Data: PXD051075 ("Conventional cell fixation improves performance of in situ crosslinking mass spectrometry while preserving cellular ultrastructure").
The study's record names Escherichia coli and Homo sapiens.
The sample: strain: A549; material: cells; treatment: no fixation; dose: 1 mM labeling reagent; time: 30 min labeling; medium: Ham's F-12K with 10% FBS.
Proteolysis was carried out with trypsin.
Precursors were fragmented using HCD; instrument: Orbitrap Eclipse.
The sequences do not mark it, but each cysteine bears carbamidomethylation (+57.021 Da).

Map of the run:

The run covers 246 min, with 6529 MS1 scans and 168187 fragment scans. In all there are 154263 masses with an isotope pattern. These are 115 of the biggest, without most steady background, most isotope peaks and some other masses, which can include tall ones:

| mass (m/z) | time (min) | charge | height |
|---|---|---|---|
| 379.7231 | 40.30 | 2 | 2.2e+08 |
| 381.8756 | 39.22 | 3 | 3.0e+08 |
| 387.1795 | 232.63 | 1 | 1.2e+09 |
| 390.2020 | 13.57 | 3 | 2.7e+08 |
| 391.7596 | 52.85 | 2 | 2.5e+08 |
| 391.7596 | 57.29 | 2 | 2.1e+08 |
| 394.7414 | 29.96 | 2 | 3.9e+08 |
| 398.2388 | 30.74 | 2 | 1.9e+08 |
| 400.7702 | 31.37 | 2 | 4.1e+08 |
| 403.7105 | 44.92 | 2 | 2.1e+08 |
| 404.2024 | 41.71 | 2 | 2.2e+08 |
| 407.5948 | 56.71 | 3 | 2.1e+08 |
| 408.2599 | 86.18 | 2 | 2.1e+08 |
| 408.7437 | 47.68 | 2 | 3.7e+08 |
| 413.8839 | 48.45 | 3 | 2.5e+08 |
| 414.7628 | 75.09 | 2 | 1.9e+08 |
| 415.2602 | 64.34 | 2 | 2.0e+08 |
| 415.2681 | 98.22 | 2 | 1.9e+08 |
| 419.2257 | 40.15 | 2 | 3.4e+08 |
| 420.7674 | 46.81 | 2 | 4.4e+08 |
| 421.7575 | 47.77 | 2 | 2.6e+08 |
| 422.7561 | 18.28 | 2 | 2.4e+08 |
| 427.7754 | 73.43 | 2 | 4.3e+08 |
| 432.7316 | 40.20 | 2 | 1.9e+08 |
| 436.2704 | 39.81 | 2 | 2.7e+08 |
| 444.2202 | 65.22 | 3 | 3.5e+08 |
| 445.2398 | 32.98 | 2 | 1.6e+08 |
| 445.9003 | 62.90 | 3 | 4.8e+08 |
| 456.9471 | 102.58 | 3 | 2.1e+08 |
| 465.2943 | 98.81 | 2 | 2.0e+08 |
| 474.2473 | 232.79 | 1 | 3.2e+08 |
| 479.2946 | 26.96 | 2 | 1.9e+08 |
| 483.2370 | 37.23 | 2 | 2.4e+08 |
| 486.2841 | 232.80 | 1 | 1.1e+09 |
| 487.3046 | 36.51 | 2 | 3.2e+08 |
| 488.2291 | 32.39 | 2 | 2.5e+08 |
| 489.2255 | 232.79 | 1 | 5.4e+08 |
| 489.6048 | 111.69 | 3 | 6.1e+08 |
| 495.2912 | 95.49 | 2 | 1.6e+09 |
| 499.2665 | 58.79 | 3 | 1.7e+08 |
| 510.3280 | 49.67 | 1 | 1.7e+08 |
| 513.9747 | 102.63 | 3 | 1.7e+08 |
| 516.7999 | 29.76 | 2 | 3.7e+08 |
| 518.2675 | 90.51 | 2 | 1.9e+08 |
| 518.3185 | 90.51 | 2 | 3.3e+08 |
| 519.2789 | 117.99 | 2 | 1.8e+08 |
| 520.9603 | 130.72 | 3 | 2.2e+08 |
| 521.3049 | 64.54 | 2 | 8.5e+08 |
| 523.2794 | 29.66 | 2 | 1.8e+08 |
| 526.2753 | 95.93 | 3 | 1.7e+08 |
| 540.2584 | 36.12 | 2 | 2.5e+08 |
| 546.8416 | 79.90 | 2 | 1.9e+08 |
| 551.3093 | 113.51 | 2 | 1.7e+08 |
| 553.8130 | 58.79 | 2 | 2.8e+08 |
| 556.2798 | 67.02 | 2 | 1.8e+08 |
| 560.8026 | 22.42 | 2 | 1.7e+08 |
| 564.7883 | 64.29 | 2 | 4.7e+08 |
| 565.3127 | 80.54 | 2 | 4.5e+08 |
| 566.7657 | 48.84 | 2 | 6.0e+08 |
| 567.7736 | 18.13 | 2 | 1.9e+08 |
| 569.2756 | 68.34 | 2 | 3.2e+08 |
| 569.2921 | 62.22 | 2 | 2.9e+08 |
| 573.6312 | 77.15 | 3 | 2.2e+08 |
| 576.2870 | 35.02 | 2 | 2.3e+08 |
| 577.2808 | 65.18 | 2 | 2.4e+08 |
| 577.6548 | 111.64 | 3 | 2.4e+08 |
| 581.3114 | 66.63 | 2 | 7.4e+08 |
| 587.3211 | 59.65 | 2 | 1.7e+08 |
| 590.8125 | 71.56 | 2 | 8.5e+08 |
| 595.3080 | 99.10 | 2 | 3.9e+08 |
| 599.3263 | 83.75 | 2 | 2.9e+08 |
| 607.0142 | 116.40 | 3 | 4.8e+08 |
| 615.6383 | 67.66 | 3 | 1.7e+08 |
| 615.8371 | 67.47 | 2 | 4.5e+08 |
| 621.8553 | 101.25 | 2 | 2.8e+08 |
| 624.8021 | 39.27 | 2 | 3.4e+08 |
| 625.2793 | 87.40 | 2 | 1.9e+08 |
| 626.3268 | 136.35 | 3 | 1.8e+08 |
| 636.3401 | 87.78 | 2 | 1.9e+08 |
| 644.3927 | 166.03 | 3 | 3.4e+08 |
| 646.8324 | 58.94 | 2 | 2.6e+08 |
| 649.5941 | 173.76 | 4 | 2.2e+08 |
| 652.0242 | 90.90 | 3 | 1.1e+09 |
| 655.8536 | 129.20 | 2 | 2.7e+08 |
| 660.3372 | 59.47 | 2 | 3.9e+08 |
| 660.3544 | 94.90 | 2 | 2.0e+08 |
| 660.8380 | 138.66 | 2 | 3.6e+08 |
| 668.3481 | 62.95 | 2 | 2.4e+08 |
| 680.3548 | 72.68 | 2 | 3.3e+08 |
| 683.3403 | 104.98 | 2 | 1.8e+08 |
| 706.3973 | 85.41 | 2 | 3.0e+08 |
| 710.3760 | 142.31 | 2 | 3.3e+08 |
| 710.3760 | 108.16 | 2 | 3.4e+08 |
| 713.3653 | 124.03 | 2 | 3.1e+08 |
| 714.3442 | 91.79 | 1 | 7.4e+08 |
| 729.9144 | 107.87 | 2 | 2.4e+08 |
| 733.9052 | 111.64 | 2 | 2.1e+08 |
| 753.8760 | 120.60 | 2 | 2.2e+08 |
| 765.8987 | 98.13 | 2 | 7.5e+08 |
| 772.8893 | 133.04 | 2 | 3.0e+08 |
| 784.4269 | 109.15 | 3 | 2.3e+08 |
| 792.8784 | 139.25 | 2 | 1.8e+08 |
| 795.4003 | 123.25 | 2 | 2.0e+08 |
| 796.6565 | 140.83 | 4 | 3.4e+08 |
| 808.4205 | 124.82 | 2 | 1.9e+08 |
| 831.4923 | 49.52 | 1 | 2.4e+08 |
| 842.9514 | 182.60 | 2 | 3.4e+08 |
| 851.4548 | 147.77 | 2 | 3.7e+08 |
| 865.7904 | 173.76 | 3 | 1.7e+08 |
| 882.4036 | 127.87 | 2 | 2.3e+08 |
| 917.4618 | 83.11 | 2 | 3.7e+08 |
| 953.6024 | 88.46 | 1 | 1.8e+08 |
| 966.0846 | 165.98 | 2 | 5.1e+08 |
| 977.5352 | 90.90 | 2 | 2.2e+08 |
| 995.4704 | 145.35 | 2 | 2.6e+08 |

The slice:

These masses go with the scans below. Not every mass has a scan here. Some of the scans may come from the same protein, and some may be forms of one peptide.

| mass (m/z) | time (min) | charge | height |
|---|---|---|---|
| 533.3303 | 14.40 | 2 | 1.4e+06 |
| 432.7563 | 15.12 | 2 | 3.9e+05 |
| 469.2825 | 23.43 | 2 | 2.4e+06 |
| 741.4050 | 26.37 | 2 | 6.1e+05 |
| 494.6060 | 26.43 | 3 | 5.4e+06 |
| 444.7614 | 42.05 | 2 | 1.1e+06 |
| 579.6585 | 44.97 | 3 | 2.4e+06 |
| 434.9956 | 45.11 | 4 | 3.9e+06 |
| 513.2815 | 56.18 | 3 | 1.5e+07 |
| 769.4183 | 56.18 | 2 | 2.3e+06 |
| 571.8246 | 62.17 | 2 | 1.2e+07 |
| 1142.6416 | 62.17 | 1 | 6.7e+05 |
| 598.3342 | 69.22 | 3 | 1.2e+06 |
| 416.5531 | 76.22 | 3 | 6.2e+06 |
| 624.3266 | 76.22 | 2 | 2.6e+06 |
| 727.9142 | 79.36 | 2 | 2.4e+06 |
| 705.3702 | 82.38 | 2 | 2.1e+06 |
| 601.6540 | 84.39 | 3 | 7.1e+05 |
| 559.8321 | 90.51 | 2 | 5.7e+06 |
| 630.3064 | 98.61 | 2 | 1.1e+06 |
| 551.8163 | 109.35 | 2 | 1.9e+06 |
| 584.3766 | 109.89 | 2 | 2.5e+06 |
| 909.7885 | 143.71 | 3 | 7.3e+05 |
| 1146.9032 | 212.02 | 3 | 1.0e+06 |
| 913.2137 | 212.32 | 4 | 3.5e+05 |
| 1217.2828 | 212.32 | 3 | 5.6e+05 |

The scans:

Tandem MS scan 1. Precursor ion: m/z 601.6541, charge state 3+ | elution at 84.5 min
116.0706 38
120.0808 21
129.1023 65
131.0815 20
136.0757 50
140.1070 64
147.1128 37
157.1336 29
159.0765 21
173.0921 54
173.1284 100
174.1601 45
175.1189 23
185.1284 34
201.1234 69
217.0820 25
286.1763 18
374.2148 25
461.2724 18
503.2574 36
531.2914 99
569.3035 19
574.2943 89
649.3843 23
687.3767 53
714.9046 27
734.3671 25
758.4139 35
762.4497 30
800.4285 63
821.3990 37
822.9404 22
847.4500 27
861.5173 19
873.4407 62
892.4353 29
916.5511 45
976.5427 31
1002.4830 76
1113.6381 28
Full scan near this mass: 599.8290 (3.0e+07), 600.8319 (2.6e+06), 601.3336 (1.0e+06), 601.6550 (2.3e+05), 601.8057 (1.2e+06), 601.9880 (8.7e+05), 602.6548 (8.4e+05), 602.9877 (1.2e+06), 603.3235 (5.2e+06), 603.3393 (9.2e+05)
Proposed peptide: ASSEMALYQK(prop)K(prop)HGIK [0.40]
Peak annotations: {"129.1023": "y(1)-H2O", "131.0815": "a(2)", "136.0757": "immonium Y", "147.1128": "y(1)", "159.0765": "b(2)", "649.3843": "y(10) 2+", "714.9046": "y(11) 2+", "822.9404": "y(13) 2+", "1113.6381": "y(8)"}

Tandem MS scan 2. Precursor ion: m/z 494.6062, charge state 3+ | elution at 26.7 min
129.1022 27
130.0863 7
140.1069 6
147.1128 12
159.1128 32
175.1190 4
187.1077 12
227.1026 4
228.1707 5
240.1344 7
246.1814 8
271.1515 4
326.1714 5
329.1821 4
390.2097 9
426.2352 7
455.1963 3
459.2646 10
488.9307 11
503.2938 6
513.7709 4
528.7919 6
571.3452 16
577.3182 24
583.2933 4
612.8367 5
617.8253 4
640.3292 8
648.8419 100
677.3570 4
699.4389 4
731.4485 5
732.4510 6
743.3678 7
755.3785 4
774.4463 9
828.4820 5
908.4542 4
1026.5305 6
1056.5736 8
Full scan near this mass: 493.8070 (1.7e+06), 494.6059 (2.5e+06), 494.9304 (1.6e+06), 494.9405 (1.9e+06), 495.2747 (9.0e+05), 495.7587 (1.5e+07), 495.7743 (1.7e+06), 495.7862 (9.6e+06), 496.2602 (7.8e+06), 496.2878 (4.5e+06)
Proposed peptide: KEAPPMEKPEVVK [0.99]
Peak annotations: {"129.1022": "y(1)-H2O", "130.0863": "y(1)-NH3", "147.1128": "y(1)", "228.1707": "y(2)-H2O", "240.1344": "b(2)-H2O", "246.1814": "y(2)", "326.1714": "PEV internal", "329.1821": "b(3)", "426.2352": "b(4)", "455.1963": "PPME internal", "488.9307": "precursor-NH3 3+", "528.7919": "y(9) 2+", "571.3452": "y(5)", "577.3182": "y(10) 2+", "583.2933": "PPMEK internal", "612.8367": "y(11) 2+", "677.3570": "y(12) 2+", "699.4389": "y(6)", "828.4820": "y(7)", "1056.5736": "y(9)"}

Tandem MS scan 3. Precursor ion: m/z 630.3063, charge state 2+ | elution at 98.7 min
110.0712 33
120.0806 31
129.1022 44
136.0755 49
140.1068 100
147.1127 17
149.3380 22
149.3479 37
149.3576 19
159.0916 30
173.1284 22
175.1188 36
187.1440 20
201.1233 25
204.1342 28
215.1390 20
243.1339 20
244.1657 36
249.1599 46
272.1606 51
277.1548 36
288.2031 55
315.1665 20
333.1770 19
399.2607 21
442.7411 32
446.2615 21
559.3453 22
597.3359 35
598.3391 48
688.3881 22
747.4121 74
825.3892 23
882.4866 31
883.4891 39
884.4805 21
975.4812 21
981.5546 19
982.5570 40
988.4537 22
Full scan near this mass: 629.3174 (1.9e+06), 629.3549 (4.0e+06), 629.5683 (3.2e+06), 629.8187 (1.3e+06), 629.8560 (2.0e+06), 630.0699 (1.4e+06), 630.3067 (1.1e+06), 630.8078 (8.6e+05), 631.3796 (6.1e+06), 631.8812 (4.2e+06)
Proposed peptide: SK(prop)YPWHDTLG [0.30]
Peak annotations: {"110.0712": "immonium H", "136.0755": "immonium Y", "159.0916": "immonium W", "244.1657": "a(2)", "272.1606": "b(2)", "825.3892": "y(7)", "988.4537": "y(8)"}

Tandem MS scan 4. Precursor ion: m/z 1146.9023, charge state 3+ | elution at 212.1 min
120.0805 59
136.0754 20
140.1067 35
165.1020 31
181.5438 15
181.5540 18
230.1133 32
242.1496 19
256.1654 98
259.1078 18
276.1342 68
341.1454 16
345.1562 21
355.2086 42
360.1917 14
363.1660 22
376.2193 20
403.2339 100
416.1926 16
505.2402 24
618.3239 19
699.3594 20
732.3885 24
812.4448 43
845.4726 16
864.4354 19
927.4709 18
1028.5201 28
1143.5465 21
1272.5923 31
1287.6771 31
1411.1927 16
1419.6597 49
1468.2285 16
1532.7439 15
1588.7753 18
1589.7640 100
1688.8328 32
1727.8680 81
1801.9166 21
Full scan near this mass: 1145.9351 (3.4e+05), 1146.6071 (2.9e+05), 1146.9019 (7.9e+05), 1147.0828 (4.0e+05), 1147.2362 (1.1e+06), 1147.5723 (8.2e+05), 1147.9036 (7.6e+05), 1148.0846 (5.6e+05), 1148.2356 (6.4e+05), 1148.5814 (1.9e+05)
Proposed peptide: FQSAAIGALQEASEAYLVGLFEDTN(deam)LCAIHAK [0.99]
Peak annotations: {"120.0805": "immonium F", "136.0754": "immonium Y", "230.1133": "SAA internal", "242.1496": "LQ internal", "256.1654": "AAI internal", "259.1078": "b(2)-NH3", "276.1342": "b(2)", "345.1562": "b(3)-H2O", "355.2086": "y(3)", "363.1660": "b(3)", "416.1926": "b(4)-H2O", "505.2402": "b(5)", "618.3239": "b(6)", "699.3594": "y(6)", "812.4448": "y(7)", "927.4709": "y(8)", "1028.5201": "y(9)", "1143.5465": "y(10)", "1272.5923": "y(11)", "1411.1927": "y(26) 2+", "1419.6597": "y(12)", "1532.7439": "y(13)", "1589.7640": "y(14)", "1688.8328": "y(15)", "1801.9166": "y(16)"}

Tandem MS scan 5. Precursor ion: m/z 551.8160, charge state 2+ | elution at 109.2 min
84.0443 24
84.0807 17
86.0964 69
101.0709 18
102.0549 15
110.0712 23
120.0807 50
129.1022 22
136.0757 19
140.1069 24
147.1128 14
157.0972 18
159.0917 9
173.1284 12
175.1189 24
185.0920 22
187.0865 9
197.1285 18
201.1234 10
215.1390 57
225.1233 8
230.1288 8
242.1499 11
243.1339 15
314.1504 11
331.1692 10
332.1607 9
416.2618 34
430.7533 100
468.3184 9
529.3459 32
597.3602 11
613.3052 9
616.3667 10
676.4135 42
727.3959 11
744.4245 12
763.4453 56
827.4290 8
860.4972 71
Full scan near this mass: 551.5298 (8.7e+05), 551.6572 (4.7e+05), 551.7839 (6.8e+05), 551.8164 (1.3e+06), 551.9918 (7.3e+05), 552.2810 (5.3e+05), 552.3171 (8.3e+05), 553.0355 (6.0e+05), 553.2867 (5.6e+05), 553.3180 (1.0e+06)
Proposed peptide: ELPSFLGK(prop)R [0.90]
Peak annotations: {"84.0443": "immonium E-H2O", "86.0964": "immonium L/I", "102.0549": "a(1)", "120.0807": "immonium F", "157.0972": "PS-CO internal", "175.1189": "y(1)", "185.0920": "PS internal", "215.1390": "a(2)", "225.1233": "b(2)-H2O", "242.1499": "GK(prop) internal", "243.1339": "b(2)", "314.1504": "PSF-H2O internal", "332.1607": "PSF internal", "416.2618": "y(3)", "430.7533": "y(7) 2+", "529.3459": "y(4)", "676.4135": "y(5)", "763.4453": "y(6)", "860.4972": "y(7)"}

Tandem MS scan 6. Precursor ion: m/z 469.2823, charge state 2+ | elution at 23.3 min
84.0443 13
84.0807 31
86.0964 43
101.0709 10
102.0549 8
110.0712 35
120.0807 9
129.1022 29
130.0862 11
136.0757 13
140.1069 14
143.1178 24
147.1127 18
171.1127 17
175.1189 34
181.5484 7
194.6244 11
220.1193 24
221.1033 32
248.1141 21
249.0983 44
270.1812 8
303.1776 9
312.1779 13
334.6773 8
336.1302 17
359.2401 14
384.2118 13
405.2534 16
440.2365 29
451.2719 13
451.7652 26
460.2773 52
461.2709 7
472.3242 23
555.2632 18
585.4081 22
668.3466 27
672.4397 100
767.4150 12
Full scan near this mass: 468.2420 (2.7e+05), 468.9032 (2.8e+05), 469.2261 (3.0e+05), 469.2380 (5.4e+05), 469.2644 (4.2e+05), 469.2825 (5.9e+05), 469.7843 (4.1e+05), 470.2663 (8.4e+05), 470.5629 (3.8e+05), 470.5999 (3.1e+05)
Proposed peptide: QHSLLK(prop)R [0.90]
Peak annotations: {"84.0443": "immonium Q-NH3", "86.0964": "immonium L/I", "101.0709": "a(1)", "110.0712": "immonium H", "175.1189": "y(1)", "248.1141": "b(2)-H2O", "249.0983": "b(2)-NH3", "336.1302": "b(3)-NH3", "359.2401": "y(2)", "405.2534": "y(6) 2+", "460.2773": "precursor-H2O 2+", "472.3242": "y(3)", "585.4081": "y(4)", "672.4397": "y(5)"}

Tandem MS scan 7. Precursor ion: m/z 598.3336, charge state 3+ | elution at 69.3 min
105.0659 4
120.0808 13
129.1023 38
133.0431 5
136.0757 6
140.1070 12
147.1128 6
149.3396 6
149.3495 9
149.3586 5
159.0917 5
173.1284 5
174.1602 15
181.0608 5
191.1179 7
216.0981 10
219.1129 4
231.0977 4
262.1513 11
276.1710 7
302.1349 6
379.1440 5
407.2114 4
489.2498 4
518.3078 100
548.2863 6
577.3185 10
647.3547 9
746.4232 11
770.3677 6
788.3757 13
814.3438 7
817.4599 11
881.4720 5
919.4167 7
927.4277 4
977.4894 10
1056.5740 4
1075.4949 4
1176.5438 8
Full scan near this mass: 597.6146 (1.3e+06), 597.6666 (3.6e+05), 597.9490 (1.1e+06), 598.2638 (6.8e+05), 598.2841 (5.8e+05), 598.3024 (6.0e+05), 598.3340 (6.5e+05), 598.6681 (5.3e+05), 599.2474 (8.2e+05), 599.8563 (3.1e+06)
Proposed peptide: AK(prop)K(prop)EAPPMEKPEVVK [0.40]
Peak annotations: {"129.1023": "y(1)-H2O", "147.1128": "y(1)", "173.1284": "y(3) 2+", "577.3185": "y(10) 2+", "817.4599": "b(7)-NH3", "1056.5740": "y(9)"}

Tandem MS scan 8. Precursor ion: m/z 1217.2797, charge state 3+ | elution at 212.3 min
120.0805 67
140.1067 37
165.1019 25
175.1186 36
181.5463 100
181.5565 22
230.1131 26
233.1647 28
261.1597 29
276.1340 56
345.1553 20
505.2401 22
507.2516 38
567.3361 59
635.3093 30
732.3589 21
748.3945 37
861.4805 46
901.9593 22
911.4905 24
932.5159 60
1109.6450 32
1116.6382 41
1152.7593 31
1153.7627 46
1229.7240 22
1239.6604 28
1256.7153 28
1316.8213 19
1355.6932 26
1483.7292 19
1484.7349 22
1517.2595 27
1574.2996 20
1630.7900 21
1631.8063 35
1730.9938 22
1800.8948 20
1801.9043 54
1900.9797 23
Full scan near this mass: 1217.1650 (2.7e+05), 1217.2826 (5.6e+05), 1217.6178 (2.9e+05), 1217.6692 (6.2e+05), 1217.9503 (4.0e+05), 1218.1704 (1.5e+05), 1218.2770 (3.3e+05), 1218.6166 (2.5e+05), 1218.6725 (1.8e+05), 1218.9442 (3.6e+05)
Proposed peptide: FQSAAIGALQEASEAYLVGLFEDTNLCAIHAK(prop)R [0.35]
Peak annotations: {"120.0805": "immonium F", "175.1186": "y(1)", "230.1131": "SAA internal", "276.1340": "b(2)", "345.1553": "b(3)-H2O", "505.2401": "b(5)", "567.3361": "y(4)", "911.4905": "y(7)", "1239.6604": "y(10)", "1483.7292": "y(12)", "1484.7349": "y(12) M+1", "1630.7900": "y(13)", "1631.8063": "y(13) M+1", "1800.8948": "y(15)"}

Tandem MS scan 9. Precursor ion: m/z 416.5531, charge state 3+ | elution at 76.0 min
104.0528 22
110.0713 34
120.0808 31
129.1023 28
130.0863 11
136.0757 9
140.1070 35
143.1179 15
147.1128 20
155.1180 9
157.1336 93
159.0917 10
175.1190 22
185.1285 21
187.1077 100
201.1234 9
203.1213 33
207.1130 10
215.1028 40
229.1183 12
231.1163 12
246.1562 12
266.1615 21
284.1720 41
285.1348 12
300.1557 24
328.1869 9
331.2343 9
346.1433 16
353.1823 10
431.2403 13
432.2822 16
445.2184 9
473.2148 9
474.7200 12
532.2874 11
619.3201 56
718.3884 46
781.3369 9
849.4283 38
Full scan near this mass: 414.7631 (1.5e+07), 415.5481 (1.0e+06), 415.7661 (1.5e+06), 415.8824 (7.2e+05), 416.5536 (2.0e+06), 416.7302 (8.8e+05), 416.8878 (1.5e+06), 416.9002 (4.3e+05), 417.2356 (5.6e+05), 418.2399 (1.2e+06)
Proposed peptide: ALDVMVSTFHK [0.99]
Peak annotations: {"104.0528": "immonium M", "110.0713": "immonium H", "120.0808": "immonium F", "129.1023": "y(1)-H2O", "130.0863": "y(1)-NH3", "147.1128": "y(1)", "157.1336": "a(2)", "185.1285": "b(2)", "187.1077": "VS internal", "201.1234": "LD-CO internal", "203.1213": "VM-CO internal", "215.1028": "DV internal", "229.1183": "LD internal", "231.1163": "VM internal", "266.1615": "y(2)-H2O", "284.1720": "y(2)", "285.1348": "FH internal", "300.1557": "b(3)", "328.1869": "LDV internal", "346.1433": "DVM internal", "431.2403": "y(3)", "473.2148": "STFH internal", "532.2874": "y(4)", "619.3201": "y(5)", "718.3884": "y(6)", "849.4283": "y(7)"}

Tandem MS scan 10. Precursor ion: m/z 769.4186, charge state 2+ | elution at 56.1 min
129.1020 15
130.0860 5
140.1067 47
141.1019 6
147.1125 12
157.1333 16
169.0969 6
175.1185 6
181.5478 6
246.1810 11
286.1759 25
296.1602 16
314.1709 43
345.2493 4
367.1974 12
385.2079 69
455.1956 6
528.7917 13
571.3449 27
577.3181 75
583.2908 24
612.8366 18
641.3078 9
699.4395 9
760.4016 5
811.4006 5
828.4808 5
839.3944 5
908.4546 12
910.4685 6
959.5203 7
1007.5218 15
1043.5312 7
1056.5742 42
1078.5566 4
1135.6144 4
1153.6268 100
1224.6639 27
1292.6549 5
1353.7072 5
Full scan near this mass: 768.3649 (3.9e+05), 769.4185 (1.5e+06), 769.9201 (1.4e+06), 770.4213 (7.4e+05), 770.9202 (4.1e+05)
Relative to scan 2, this peptide measures about 56.03 Da heavier. Recurring here: scan 2's y(2), y(5), y(6), y(7), y(9), y(9) 2+, y(10) 2+ and y(11) 2+. Shifted by that mass: scan 2's b(3) to 385.2079.
Proposed peptide: K(prop)EAPPMEKPEVVK [0.80] / (prop)-KEAPPMEKPEVVK [0.10]
Peak annotations, assuming the first: {"129.1020": "y(1)-H2O", "130.0860": "y(1)-NH3", "141.1019": "AP-CO internal", "147.1125": "y(1)", "157.1333": "a(1)", "169.0969": "AP internal", "246.1810": "y(2)", "286.1759": "a(2)", "296.1602": "b(2)-H2O", "314.1709": "b(2)", "345.2493": "y(3)", "367.1974": "b(3)-H2O", "385.2079": "b(3)", "455.1956": "PPME internal", "528.7917": "y(9) 2+", "571.3449": "y(5)", "577.3181": "y(10) 2+", "583.2908": "PPMEK internal", "612.8366": "y(11) 2+", "699.4395": "y(6)", "811.4006": "a(7)", "828.4808": "y(7)", "839.3944": "b(7)", "959.5203": "y(8)", "1056.5742": "y(9)", "1135.6144": "y(10)-H2O", "1153.6268": "y(10)", "1224.6639": "y(11)", "1292.6549": "b(11)", "1353.7072": "y(12)"}

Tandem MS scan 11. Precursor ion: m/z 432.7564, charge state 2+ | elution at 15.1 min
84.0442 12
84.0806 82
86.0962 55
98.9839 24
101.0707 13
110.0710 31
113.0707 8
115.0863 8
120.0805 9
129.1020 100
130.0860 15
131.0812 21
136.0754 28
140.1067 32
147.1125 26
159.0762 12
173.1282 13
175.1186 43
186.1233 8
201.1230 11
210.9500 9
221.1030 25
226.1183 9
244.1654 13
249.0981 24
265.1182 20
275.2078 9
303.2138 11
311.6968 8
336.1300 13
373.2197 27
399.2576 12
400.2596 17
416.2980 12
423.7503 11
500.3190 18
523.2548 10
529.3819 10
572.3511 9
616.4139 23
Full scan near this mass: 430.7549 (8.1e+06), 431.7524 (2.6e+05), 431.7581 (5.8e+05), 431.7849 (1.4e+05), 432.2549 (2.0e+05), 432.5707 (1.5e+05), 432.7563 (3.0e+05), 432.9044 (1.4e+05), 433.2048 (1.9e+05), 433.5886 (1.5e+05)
Proposed peptide: (pyro)-QHSLLKR [0.99]
Peak annotations: {"84.0442": "a(1)", "84.0806": "immonium K-NH3", "86.0962": "immonium L/I", "101.0707": "immonium Q", "110.0710": "immonium H", "175.1186": "y(1)", "221.1030": "a(2)", "249.0981": "b(2)", "303.2138": "y(2)", "336.1300": "b(3)", "416.2980": "y(3)", "423.7503": "precursor-H2O 2+", "529.3819": "y(4)", "616.4139": "y(5)"}

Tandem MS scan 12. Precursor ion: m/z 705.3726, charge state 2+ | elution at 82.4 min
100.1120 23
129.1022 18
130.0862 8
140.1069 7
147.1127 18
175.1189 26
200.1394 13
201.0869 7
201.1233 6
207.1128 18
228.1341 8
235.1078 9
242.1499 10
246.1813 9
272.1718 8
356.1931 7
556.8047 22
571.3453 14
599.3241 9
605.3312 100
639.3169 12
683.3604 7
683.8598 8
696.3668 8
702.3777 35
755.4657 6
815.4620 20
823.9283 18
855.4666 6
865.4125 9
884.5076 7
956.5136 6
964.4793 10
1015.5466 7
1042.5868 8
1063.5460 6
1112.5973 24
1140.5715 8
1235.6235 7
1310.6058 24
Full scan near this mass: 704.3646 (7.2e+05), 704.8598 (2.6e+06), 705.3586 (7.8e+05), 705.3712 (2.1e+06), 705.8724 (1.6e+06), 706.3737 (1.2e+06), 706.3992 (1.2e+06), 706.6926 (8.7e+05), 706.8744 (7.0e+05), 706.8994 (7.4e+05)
Against scan 2, this peptide measures about 72.07 Da lighter. Shared peaks include scan 2's y(1), y(2) and y(5).
Proposed peptide: EAPPMEK(prop)PEVVK [0.90]
Peak annotations: {"129.1022": "y(1)-H2O", "130.0862": "y(1)-NH3", "147.1127": "y(1)", "201.0869": "b(2)", "246.1813": "y(2)", "556.8047": "y(9) 2+", "571.3453": "y(5)", "605.3312": "y(10) 2+", "639.3169": "PPMEK(prop) internal", "696.3668": "precursor-H2O 2+", "755.4657": "y(6)", "884.5076": "y(7)", "1015.5466": "y(8)", "1112.5973": "y(9)"}

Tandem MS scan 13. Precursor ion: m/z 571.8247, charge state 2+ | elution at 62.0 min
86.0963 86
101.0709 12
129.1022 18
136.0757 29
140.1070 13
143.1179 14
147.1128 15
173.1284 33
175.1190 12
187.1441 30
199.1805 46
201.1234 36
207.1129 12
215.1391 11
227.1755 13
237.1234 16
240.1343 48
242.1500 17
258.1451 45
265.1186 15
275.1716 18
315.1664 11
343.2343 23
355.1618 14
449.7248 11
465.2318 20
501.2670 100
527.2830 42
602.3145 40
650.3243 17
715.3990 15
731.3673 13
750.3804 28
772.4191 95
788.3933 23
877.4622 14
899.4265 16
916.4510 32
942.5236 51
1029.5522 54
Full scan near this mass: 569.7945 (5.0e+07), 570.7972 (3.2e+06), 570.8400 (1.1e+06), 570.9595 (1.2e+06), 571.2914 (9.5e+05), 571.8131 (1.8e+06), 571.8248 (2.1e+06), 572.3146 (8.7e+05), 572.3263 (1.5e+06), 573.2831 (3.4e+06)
Proposed peptide: ISGLGLTPEQK [0.99]
Peak annotations: {"86.0963": "immonium L/I", "101.0709": "immonium Q", "129.1022": "y(1)-H2O", "147.1128": "y(1)", "173.1284": "a(2)", "187.1441": "LT-CO internal", "201.1234": "b(2)", "215.1391": "LT internal", "240.1343": "b(3)-H2O", "258.1451": "b(3)", "275.1716": "y(2)", "315.1664": "SGLG internal", "355.1618": "PEQ internal", "501.2670": "y(4)", "602.3145": "y(5)", "715.3990": "y(6)", "772.4191": "y(7)", "942.5236": "y(9)", "1029.5522": "y(10)"}

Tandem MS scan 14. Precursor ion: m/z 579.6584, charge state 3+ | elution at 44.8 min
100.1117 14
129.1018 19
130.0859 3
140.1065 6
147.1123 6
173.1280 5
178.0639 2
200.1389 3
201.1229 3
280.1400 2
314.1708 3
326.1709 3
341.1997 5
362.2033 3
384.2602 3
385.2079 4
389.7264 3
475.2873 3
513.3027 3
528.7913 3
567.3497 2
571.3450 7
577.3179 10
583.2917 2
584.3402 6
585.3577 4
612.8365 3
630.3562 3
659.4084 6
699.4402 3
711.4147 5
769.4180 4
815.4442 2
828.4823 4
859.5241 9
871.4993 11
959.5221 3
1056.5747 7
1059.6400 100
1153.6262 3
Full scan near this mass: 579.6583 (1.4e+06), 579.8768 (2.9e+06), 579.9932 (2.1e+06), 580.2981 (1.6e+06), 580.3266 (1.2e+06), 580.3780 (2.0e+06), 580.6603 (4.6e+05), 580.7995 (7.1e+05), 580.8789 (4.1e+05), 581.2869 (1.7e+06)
Against scan 2, this peptide measures about 255.16 Da heavier. The peaks in common include scan 2's y(1), y(5), y(6), y(7), y(9), y(9) 2+, y(10) 2+ and y(11) 2+. Shifted by that mass: that scan's b(3) to 584.3402 (b(5) here).
Proposed peptide: AKK(prop)EAPPMEKPEVVK [0.90]
Peak annotations: {"129.1018": "y(1)-H2O", "130.0859": "y(1)-NH3", "147.1123": "y(1)", "173.1280": "y(3) 2+", "200.1389": "b(2)", "326.1709": "PEV internal", "341.1997": "b(6) 2+", "384.2602": "b(3)", "385.2079": "K(prop)EA internal", "389.7264": "b(7) 2+", "513.3027": "b(4)", "528.7913": "y(9) 2+", "571.3450": "y(5)", "577.3179": "y(10) 2+", "583.2917": "PPMEK internal", "584.3402": "b(5)", "612.8365": "y(11) 2+", "699.4402": "y(6)", "769.4180": "y(13) 2+", "828.4823": "y(7)", "959.5221": "y(8)", "1056.5747": "y(9)", "1153.6262": "y(10)"}

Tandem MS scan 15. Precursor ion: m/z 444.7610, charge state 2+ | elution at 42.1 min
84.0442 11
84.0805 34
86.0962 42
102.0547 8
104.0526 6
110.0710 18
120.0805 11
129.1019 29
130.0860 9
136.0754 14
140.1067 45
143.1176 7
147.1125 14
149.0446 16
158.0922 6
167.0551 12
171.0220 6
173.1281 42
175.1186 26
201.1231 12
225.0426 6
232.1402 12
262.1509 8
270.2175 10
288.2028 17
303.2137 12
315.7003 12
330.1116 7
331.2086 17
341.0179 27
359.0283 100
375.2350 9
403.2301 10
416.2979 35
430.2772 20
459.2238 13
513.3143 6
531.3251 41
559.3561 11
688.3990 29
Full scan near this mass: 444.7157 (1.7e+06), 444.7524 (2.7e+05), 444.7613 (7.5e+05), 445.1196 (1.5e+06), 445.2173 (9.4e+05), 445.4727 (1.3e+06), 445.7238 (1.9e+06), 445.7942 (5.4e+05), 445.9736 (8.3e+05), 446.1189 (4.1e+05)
Proposed peptide: SLEK(prop)ISR [0.90]
Peak annotations: {"84.0442": "immonium E-H2O", "86.0962": "immonium L/I", "102.0547": "immonium E", "158.0922": "y(1)-NH3", "173.1281": "a(2)", "175.1186": "y(1)", "201.1231": "b(2)", "262.1509": "y(2)", "375.2350": "y(3)", "559.3561": "y(4)", "688.3990": "y(5)"}

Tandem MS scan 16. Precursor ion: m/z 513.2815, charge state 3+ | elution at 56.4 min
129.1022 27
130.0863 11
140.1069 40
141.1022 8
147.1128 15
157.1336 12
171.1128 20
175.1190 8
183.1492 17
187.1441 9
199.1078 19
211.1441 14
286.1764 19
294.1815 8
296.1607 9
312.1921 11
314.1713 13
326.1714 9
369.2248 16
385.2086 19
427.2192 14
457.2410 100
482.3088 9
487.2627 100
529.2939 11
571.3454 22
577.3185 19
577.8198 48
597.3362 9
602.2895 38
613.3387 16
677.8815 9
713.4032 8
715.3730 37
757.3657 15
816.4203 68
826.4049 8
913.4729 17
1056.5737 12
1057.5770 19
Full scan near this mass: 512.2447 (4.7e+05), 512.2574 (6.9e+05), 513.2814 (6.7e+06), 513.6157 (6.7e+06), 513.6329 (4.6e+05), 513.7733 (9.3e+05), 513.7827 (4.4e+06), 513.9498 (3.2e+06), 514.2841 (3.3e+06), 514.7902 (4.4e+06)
Proposed peptide: K(prop)EAPPMEKPEVVK [0.40]
Peak annotations: {"129.1022": "y(1)-H2O", "130.0863": "y(1)-NH3", "147.1128": "y(1)", "157.1336": "a(1)", "286.1764": "y(5) 2+", "296.1607": "b(2)-H2O", "314.1713": "b(2)", "385.2086": "b(3)", "571.3454": "y(5)", "577.3185": "y(10) 2+", "1056.5737": "y(9)"}

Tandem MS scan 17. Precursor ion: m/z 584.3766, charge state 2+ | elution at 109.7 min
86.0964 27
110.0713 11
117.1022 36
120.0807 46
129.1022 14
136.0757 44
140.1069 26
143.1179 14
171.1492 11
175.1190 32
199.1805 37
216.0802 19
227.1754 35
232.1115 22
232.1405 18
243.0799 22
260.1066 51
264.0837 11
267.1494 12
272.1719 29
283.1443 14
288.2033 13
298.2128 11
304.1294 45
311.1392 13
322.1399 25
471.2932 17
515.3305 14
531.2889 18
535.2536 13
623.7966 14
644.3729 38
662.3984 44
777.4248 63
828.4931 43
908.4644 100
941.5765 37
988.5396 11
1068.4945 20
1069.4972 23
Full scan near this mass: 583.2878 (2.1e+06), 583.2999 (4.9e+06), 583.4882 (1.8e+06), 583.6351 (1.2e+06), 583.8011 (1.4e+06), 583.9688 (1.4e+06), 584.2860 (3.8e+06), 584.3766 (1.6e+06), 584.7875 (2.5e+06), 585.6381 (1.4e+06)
Proposed peptide: LLIK(prop)LK(prop)DGR [0.90]
Peak annotations: {"86.0964": "immonium L/I", "175.1190": "y(1)", "199.1805": "a(2)", "227.1754": "b(2)", "232.1405": "y(2)", "471.2932": "y(7) 2+", "531.2889": "y(4)", "644.3729": "y(5)", "828.4931": "y(6)", "941.5765": "y(7)"}

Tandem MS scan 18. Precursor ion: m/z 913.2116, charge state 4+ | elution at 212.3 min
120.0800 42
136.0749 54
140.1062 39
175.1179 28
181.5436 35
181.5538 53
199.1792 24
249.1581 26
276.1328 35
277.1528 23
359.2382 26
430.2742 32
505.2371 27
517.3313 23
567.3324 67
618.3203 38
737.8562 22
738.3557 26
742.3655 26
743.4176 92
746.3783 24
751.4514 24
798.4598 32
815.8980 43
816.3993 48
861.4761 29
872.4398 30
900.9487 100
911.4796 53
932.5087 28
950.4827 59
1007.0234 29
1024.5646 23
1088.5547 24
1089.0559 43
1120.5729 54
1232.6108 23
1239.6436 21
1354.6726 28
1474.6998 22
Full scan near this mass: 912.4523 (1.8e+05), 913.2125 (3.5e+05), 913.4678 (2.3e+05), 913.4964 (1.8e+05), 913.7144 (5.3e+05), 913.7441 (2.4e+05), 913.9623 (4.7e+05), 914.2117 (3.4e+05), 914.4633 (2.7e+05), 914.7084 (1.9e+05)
Compared with scan 4, the neutral mass is about 211.13 Da heavier. Shared peaks include scan 4's b(2), b(5) and b(6). Moved by the same mass: that scan's y(9) to 1239.6436 (y(10) here), y(10) to 1354.6726 (y(11) here).
Proposed peptide: FQSAAIGALQEASEAYLVGLFEDTNLCAIHAK(prop)R [0.90]
Peak annotations: {"120.0800": "immonium F", "136.0749": "immonium Y", "175.1179": "y(1)", "249.1581": "YL-CO internal", "276.1328": "b(2)", "277.1528": "YL internal", "359.2382": "y(2)", "430.2742": "y(3)", "505.2371": "b(5)", "567.3324": "y(4)", "618.3203": "b(6)", "742.3655": "y(12) 2+", "746.3783": "b(8)", "751.4514": "y(6)", "815.8980": "y(13) 2+", "816.3993": "y(13) 2+ M+1", "872.4398": "y(14) 2+", "900.9487": "y(15) 2+", "911.4796": "y(7)", "950.4827": "y(16) 2+", "1007.0234": "y(17) 2+", "1024.5646": "y(8)", "1088.5547": "y(18) 2+", "1089.0559": "y(18) 2+ M+1", "1239.6436": "y(10)", "1354.6726": "y(11)", "1474.6998": "b(15)"}

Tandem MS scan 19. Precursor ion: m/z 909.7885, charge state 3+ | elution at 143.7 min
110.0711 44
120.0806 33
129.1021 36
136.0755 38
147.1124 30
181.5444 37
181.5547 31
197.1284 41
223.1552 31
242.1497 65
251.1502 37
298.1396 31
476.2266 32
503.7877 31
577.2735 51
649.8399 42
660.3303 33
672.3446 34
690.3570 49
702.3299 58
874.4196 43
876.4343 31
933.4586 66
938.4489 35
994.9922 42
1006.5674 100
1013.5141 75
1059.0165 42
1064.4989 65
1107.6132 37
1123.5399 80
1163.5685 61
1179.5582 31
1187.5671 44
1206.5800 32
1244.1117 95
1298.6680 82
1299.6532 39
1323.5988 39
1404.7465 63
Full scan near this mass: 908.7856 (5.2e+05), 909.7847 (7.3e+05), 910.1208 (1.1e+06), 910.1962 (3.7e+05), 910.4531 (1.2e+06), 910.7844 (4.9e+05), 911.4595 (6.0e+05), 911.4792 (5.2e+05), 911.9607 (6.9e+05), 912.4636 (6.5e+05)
Proposed peptide: (pyro)-QLHNTLWGMVCPAETPEGHAVGLVK [0.90]
Peak annotations: {"110.0711": "immonium H", "129.1021": "y(1)-H2O", "147.1124": "y(1)", "197.1284": "a(2)", "223.1552": "LH-CO internal", "251.1502": "LH internal", "298.1396": "PAE internal", "476.2266": "b(4)", "503.7877": "y(10) 2+", "577.2735": "b(5)", "672.3446": "b(6)-H2O", "690.3570": "b(6)", "876.4343": "b(7)", "933.4586": "b(8)", "1006.5674": "y(10)", "1064.4989": "b(9)", "1107.6132": "y(11)", "1163.5685": "b(10)", "1299.6532": "y(24)-H2O 2+", "1323.5988": "b(11)", "1404.7465": "y(14)"}

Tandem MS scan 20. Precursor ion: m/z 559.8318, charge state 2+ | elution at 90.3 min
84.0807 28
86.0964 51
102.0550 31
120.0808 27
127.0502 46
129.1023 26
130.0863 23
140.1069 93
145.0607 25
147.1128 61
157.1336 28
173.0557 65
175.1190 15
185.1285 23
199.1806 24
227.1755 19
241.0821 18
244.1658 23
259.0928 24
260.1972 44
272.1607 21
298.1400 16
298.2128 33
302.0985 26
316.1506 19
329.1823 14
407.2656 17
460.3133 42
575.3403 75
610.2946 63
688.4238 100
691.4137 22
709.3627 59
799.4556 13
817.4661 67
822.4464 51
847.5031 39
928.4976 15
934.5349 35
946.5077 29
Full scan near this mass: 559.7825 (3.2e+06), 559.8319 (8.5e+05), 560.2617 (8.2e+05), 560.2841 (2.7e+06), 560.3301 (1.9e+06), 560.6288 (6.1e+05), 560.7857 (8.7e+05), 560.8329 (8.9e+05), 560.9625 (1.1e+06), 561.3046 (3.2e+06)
Proposed peptide: LASLNAAAFLK [0.99]
Peak annotations: {"84.0807": "immonium K-NH3", "86.0964": "immonium L/I", "120.0808": "immonium F", "129.1023": "y(1)-H2O", "130.0863": "y(1)-NH3", "147.1128": "y(1)", "157.1336": "a(2)", "185.1285": "b(2)", "244.1658": "a(3)", "260.1972": "y(2)", "272.1607": "b(3)", "407.2656": "y(3)", "847.5031": "y(8)", "934.5349": "y(9)"}
Likely interfering peptide: GDEELDSLIK, charge 2, m/z 559.78; its peaks: b(2) 173.0557, b(3) 302.0985, y(4) 460.3133, y(5) 575.3403, y(6) 688.4238, y(7) 817.4661, y(8) 946.5077

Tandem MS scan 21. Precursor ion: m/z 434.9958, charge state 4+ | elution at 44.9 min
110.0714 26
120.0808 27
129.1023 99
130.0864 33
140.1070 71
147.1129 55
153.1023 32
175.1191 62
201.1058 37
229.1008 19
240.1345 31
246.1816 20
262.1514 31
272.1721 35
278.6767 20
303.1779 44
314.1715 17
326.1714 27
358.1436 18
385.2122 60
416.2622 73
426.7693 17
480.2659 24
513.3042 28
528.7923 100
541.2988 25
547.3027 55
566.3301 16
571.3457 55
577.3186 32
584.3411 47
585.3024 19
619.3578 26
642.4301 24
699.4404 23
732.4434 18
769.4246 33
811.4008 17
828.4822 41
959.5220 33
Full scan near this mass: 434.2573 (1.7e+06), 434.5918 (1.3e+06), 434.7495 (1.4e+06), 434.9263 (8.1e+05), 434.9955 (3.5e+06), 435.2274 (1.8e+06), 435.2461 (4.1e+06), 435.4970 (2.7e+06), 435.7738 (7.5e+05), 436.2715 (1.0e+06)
Same neutral mass as scan 14, at another charge and at about the same time. Recurring here: scan 14's y(1), y(5), y(6), y(7), y(8), y(9) 2+, y(10) 2+ and y(13) 2+.
Proposed peptide: AKK(prop)EAPPMEKPEVVK [0.70] / AK(prop)KEAPPMEKPEVVK [0.15]
Peak annotations, assuming the first: {"129.1023": "y(1)-H2O", "130.0864": "y(1)-NH3", "147.1129": "y(1)", "201.1058": "PM-CO internal", "229.1008": "PM internal", "246.1816": "y(2)", "314.1715": "K(prop)E internal", "326.1714": "PEV internal", "358.1436": "PME internal", "385.2122": "y(10) 3+", "480.2659": "y(8) 2+", "513.3042": "b(4)", "528.7923": "y(9) 2+", "566.3301": "b(5)-H2O", "571.3457": "y(5)", "577.3186": "y(10) 2+", "584.3411": "b(5)", "699.4404": "y(6)", "769.4246": "y(13) 2+", "828.4822": "y(7)", "959.5220": "y(8)"}

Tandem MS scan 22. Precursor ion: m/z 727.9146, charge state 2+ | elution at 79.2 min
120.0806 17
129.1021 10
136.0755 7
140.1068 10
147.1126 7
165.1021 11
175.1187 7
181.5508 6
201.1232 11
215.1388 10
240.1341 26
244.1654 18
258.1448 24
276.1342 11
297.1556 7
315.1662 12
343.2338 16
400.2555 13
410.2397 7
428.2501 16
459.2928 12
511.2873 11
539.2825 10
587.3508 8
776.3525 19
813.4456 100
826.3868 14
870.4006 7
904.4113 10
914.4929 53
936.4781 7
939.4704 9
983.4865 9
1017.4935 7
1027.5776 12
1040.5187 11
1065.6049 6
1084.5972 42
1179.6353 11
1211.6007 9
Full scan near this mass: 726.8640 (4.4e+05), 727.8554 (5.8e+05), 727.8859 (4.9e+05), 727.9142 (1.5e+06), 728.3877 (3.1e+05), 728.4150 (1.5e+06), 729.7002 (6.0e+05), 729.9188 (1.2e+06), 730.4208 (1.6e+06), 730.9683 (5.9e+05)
Against scan 13, this peptide measures about 312.18 Da heavier. The peaks in common include that scan's b(2), b(3) and y(1). Shifted by that mass: scan 13's y(2) to 587.3508 (y(4) here), y(4) to 813.4456 (y(6) here), y(5) to 914.4929 (y(7) here), y(6) to 1027.5776 (y(8) here), y(7) to 1084.5972 (y(9) here).
Proposed peptide: ISGLGLTPEQK(prop)QK [0.90]
Peak annotations: {"129.1021": "y(1)-H2O", "147.1126": "y(1)", "201.1232": "b(2)", "215.1388": "LT internal", "240.1341": "b(3)-H2O", "258.1448": "b(3)", "315.1662": "SGLG internal", "400.2555": "a(5)", "410.2397": "b(5)-H2O", "428.2501": "b(5)", "459.2928": "y(3)", "539.2825": "PEQK(prop) internal", "587.3508": "y(4)", "813.4456": "y(6)", "914.4929": "y(7)", "1027.5776": "y(8)", "1084.5972": "y(9)"}

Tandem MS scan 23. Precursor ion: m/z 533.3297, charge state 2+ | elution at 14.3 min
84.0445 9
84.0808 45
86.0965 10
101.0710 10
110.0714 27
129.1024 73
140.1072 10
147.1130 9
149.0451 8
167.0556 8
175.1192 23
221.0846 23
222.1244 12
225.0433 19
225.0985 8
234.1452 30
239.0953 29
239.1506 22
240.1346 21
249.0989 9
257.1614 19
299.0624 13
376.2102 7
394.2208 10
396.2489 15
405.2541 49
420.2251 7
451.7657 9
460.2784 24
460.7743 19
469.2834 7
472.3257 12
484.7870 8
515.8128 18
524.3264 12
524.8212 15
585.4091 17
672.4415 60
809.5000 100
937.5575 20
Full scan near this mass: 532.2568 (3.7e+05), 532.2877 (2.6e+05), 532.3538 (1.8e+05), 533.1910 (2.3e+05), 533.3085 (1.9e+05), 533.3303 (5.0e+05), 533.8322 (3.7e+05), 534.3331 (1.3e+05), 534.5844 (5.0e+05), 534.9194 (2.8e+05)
Relative to scan 6, this peptide measures about 128.09 Da heavier. The peaks in common include that scan's y(1), y(3), y(4), y(5) and y(6) 2+.
Proposed peptide: KQHSLLK(prop)R [0.90]
Peak annotations: {"84.0445": "immonium Q-NH3", "84.0808": "immonium K-NH3", "86.0965": "immonium L/I", "101.0710": "immonium Q", "110.0714": "immonium H", "175.1192": "y(1)", "225.0985": "HS internal", "239.1506": "b(2)-H2O", "240.1346": "b(2)-NH3", "257.1614": "b(2)", "376.2102": "b(3)-H2O", "394.2208": "b(3)", "396.2489": "y(6)-H2O 2+", "405.2541": "y(6) 2+", "460.2784": "y(7)-H2O 2+", "460.7743": "y(7)-NH3 2+", "469.2834": "y(7) 2+", "472.3257": "y(3)", "524.3264": "precursor-H2O 2+", "524.8212": "precursor-NH3 2+", "585.4091": "y(4)", "672.4415": "y(5)", "809.5000": "y(6)", "937.5575": "y(7)"}

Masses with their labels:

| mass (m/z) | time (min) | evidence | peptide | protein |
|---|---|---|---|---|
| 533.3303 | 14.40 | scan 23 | KQHSLLK(prop)R | RPS15 |
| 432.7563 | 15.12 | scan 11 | (pyro)-QHSLLKR | RPS15 |
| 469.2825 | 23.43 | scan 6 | QHSLLK(prop)R | RPS15 |
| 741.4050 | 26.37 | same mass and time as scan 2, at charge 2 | KEAPPMEKPEVVK | RPS15 |
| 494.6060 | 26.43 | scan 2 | KEAPPMEKPEVVK | RPS15 |
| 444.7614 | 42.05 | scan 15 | SLEK(prop)ISR | AIFM1 (or a close relative) |
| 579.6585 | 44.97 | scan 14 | AKK(prop)EAPPMEKPEVVK | RPS15 |
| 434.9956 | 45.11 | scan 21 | AKK(prop)EAPPMEKPEVVK (site uncertain) | RPS15 |
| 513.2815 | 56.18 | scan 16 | K(prop)EAPPMEKPEVVK (only a guess) | RPS15, if the peptide is right |
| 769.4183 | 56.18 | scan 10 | K(prop)EAPPMEKPEVVK (site uncertain) | RPS15 |
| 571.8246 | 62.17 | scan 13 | ISGLGLTPEQK | AIFM1 |
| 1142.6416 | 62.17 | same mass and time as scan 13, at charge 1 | ISGLGLTPEQK | AIFM1 |
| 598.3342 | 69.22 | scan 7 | AK(prop)K(prop)EAPPMEKPEVVK (only a guess) | RPS15, if the peptide is right |
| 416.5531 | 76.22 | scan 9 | ALDVMVSTFHK | S100A4 |
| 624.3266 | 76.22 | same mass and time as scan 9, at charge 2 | ALDVMVSTFHK | S100A4 |
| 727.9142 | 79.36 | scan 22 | ISGLGLTPEQK(prop)QK | AIFM1 |
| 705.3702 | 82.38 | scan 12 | EAPPMEK(prop)PEVVK | RPS15 |
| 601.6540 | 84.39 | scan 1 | ASSEMALYQK(prop)K(prop)HGIK (only a guess) | OXA1L, if the peptide is right |
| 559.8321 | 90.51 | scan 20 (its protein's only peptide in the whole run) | LASLNAAAFLK | BAHD1 (rests on one peptide) |
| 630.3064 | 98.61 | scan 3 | SK(prop)YPWHDTLG (only a guess) | OXA1L, if the peptide is right |
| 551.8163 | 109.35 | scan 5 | ELPSFLGK(prop)R | S100A4 |
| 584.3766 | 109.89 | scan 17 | LLIK(prop)LK(prop)DGR | AIFM1 |
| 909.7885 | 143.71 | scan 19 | (pyro)-QLHNTLWGMVCPAETPEGHAVGLVK | POLR2B |
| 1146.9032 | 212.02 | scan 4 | FQSAAIGALQEASEAYLVGLFEDTN(deam)LCAIHAK | H3-3A |
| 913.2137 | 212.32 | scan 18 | FQSAAIGALQEASEAYLVGLFEDTNLCAIHAK(prop)R | H3-3A |
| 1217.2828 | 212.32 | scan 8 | FQSAAIGALQEASEAYLVGLFEDTNLCAIHAK(prop)R (only a guess) | H3-3A, if the peptide is right |

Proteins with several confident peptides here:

- Scans 2, 6, 10, 11, 12, 14, 21 and 23: 5 peptides of Small ribosomal subunit protein uS19 (RPS15, P62841). These scans cover residues 52-59 and 63-77 of its 145 residues. Scans 7 and 16 may belong here too.
- Scans 4 and 18: 2 peptides of Histone H3.3 (H3-3A, P84243). These scans cover residues 85-117 of its 136 residues. Scan 8 may belong here too.
- Scans 5 and 9: 2 peptides of Protein S100-A4 (S100A4, P26447). These scans cover residues 8-18 and 41-49 of its 101 residues.
- Scans 13, 15, 17 and 22: 4 peptides of Apoptosis-inducing factor 1, mitochondrial (AIFM1, O95831). These scans cover residues 99-111, 292-298 and 379-387 of its 613 residues. 1 of the peptides could also come from a close relative.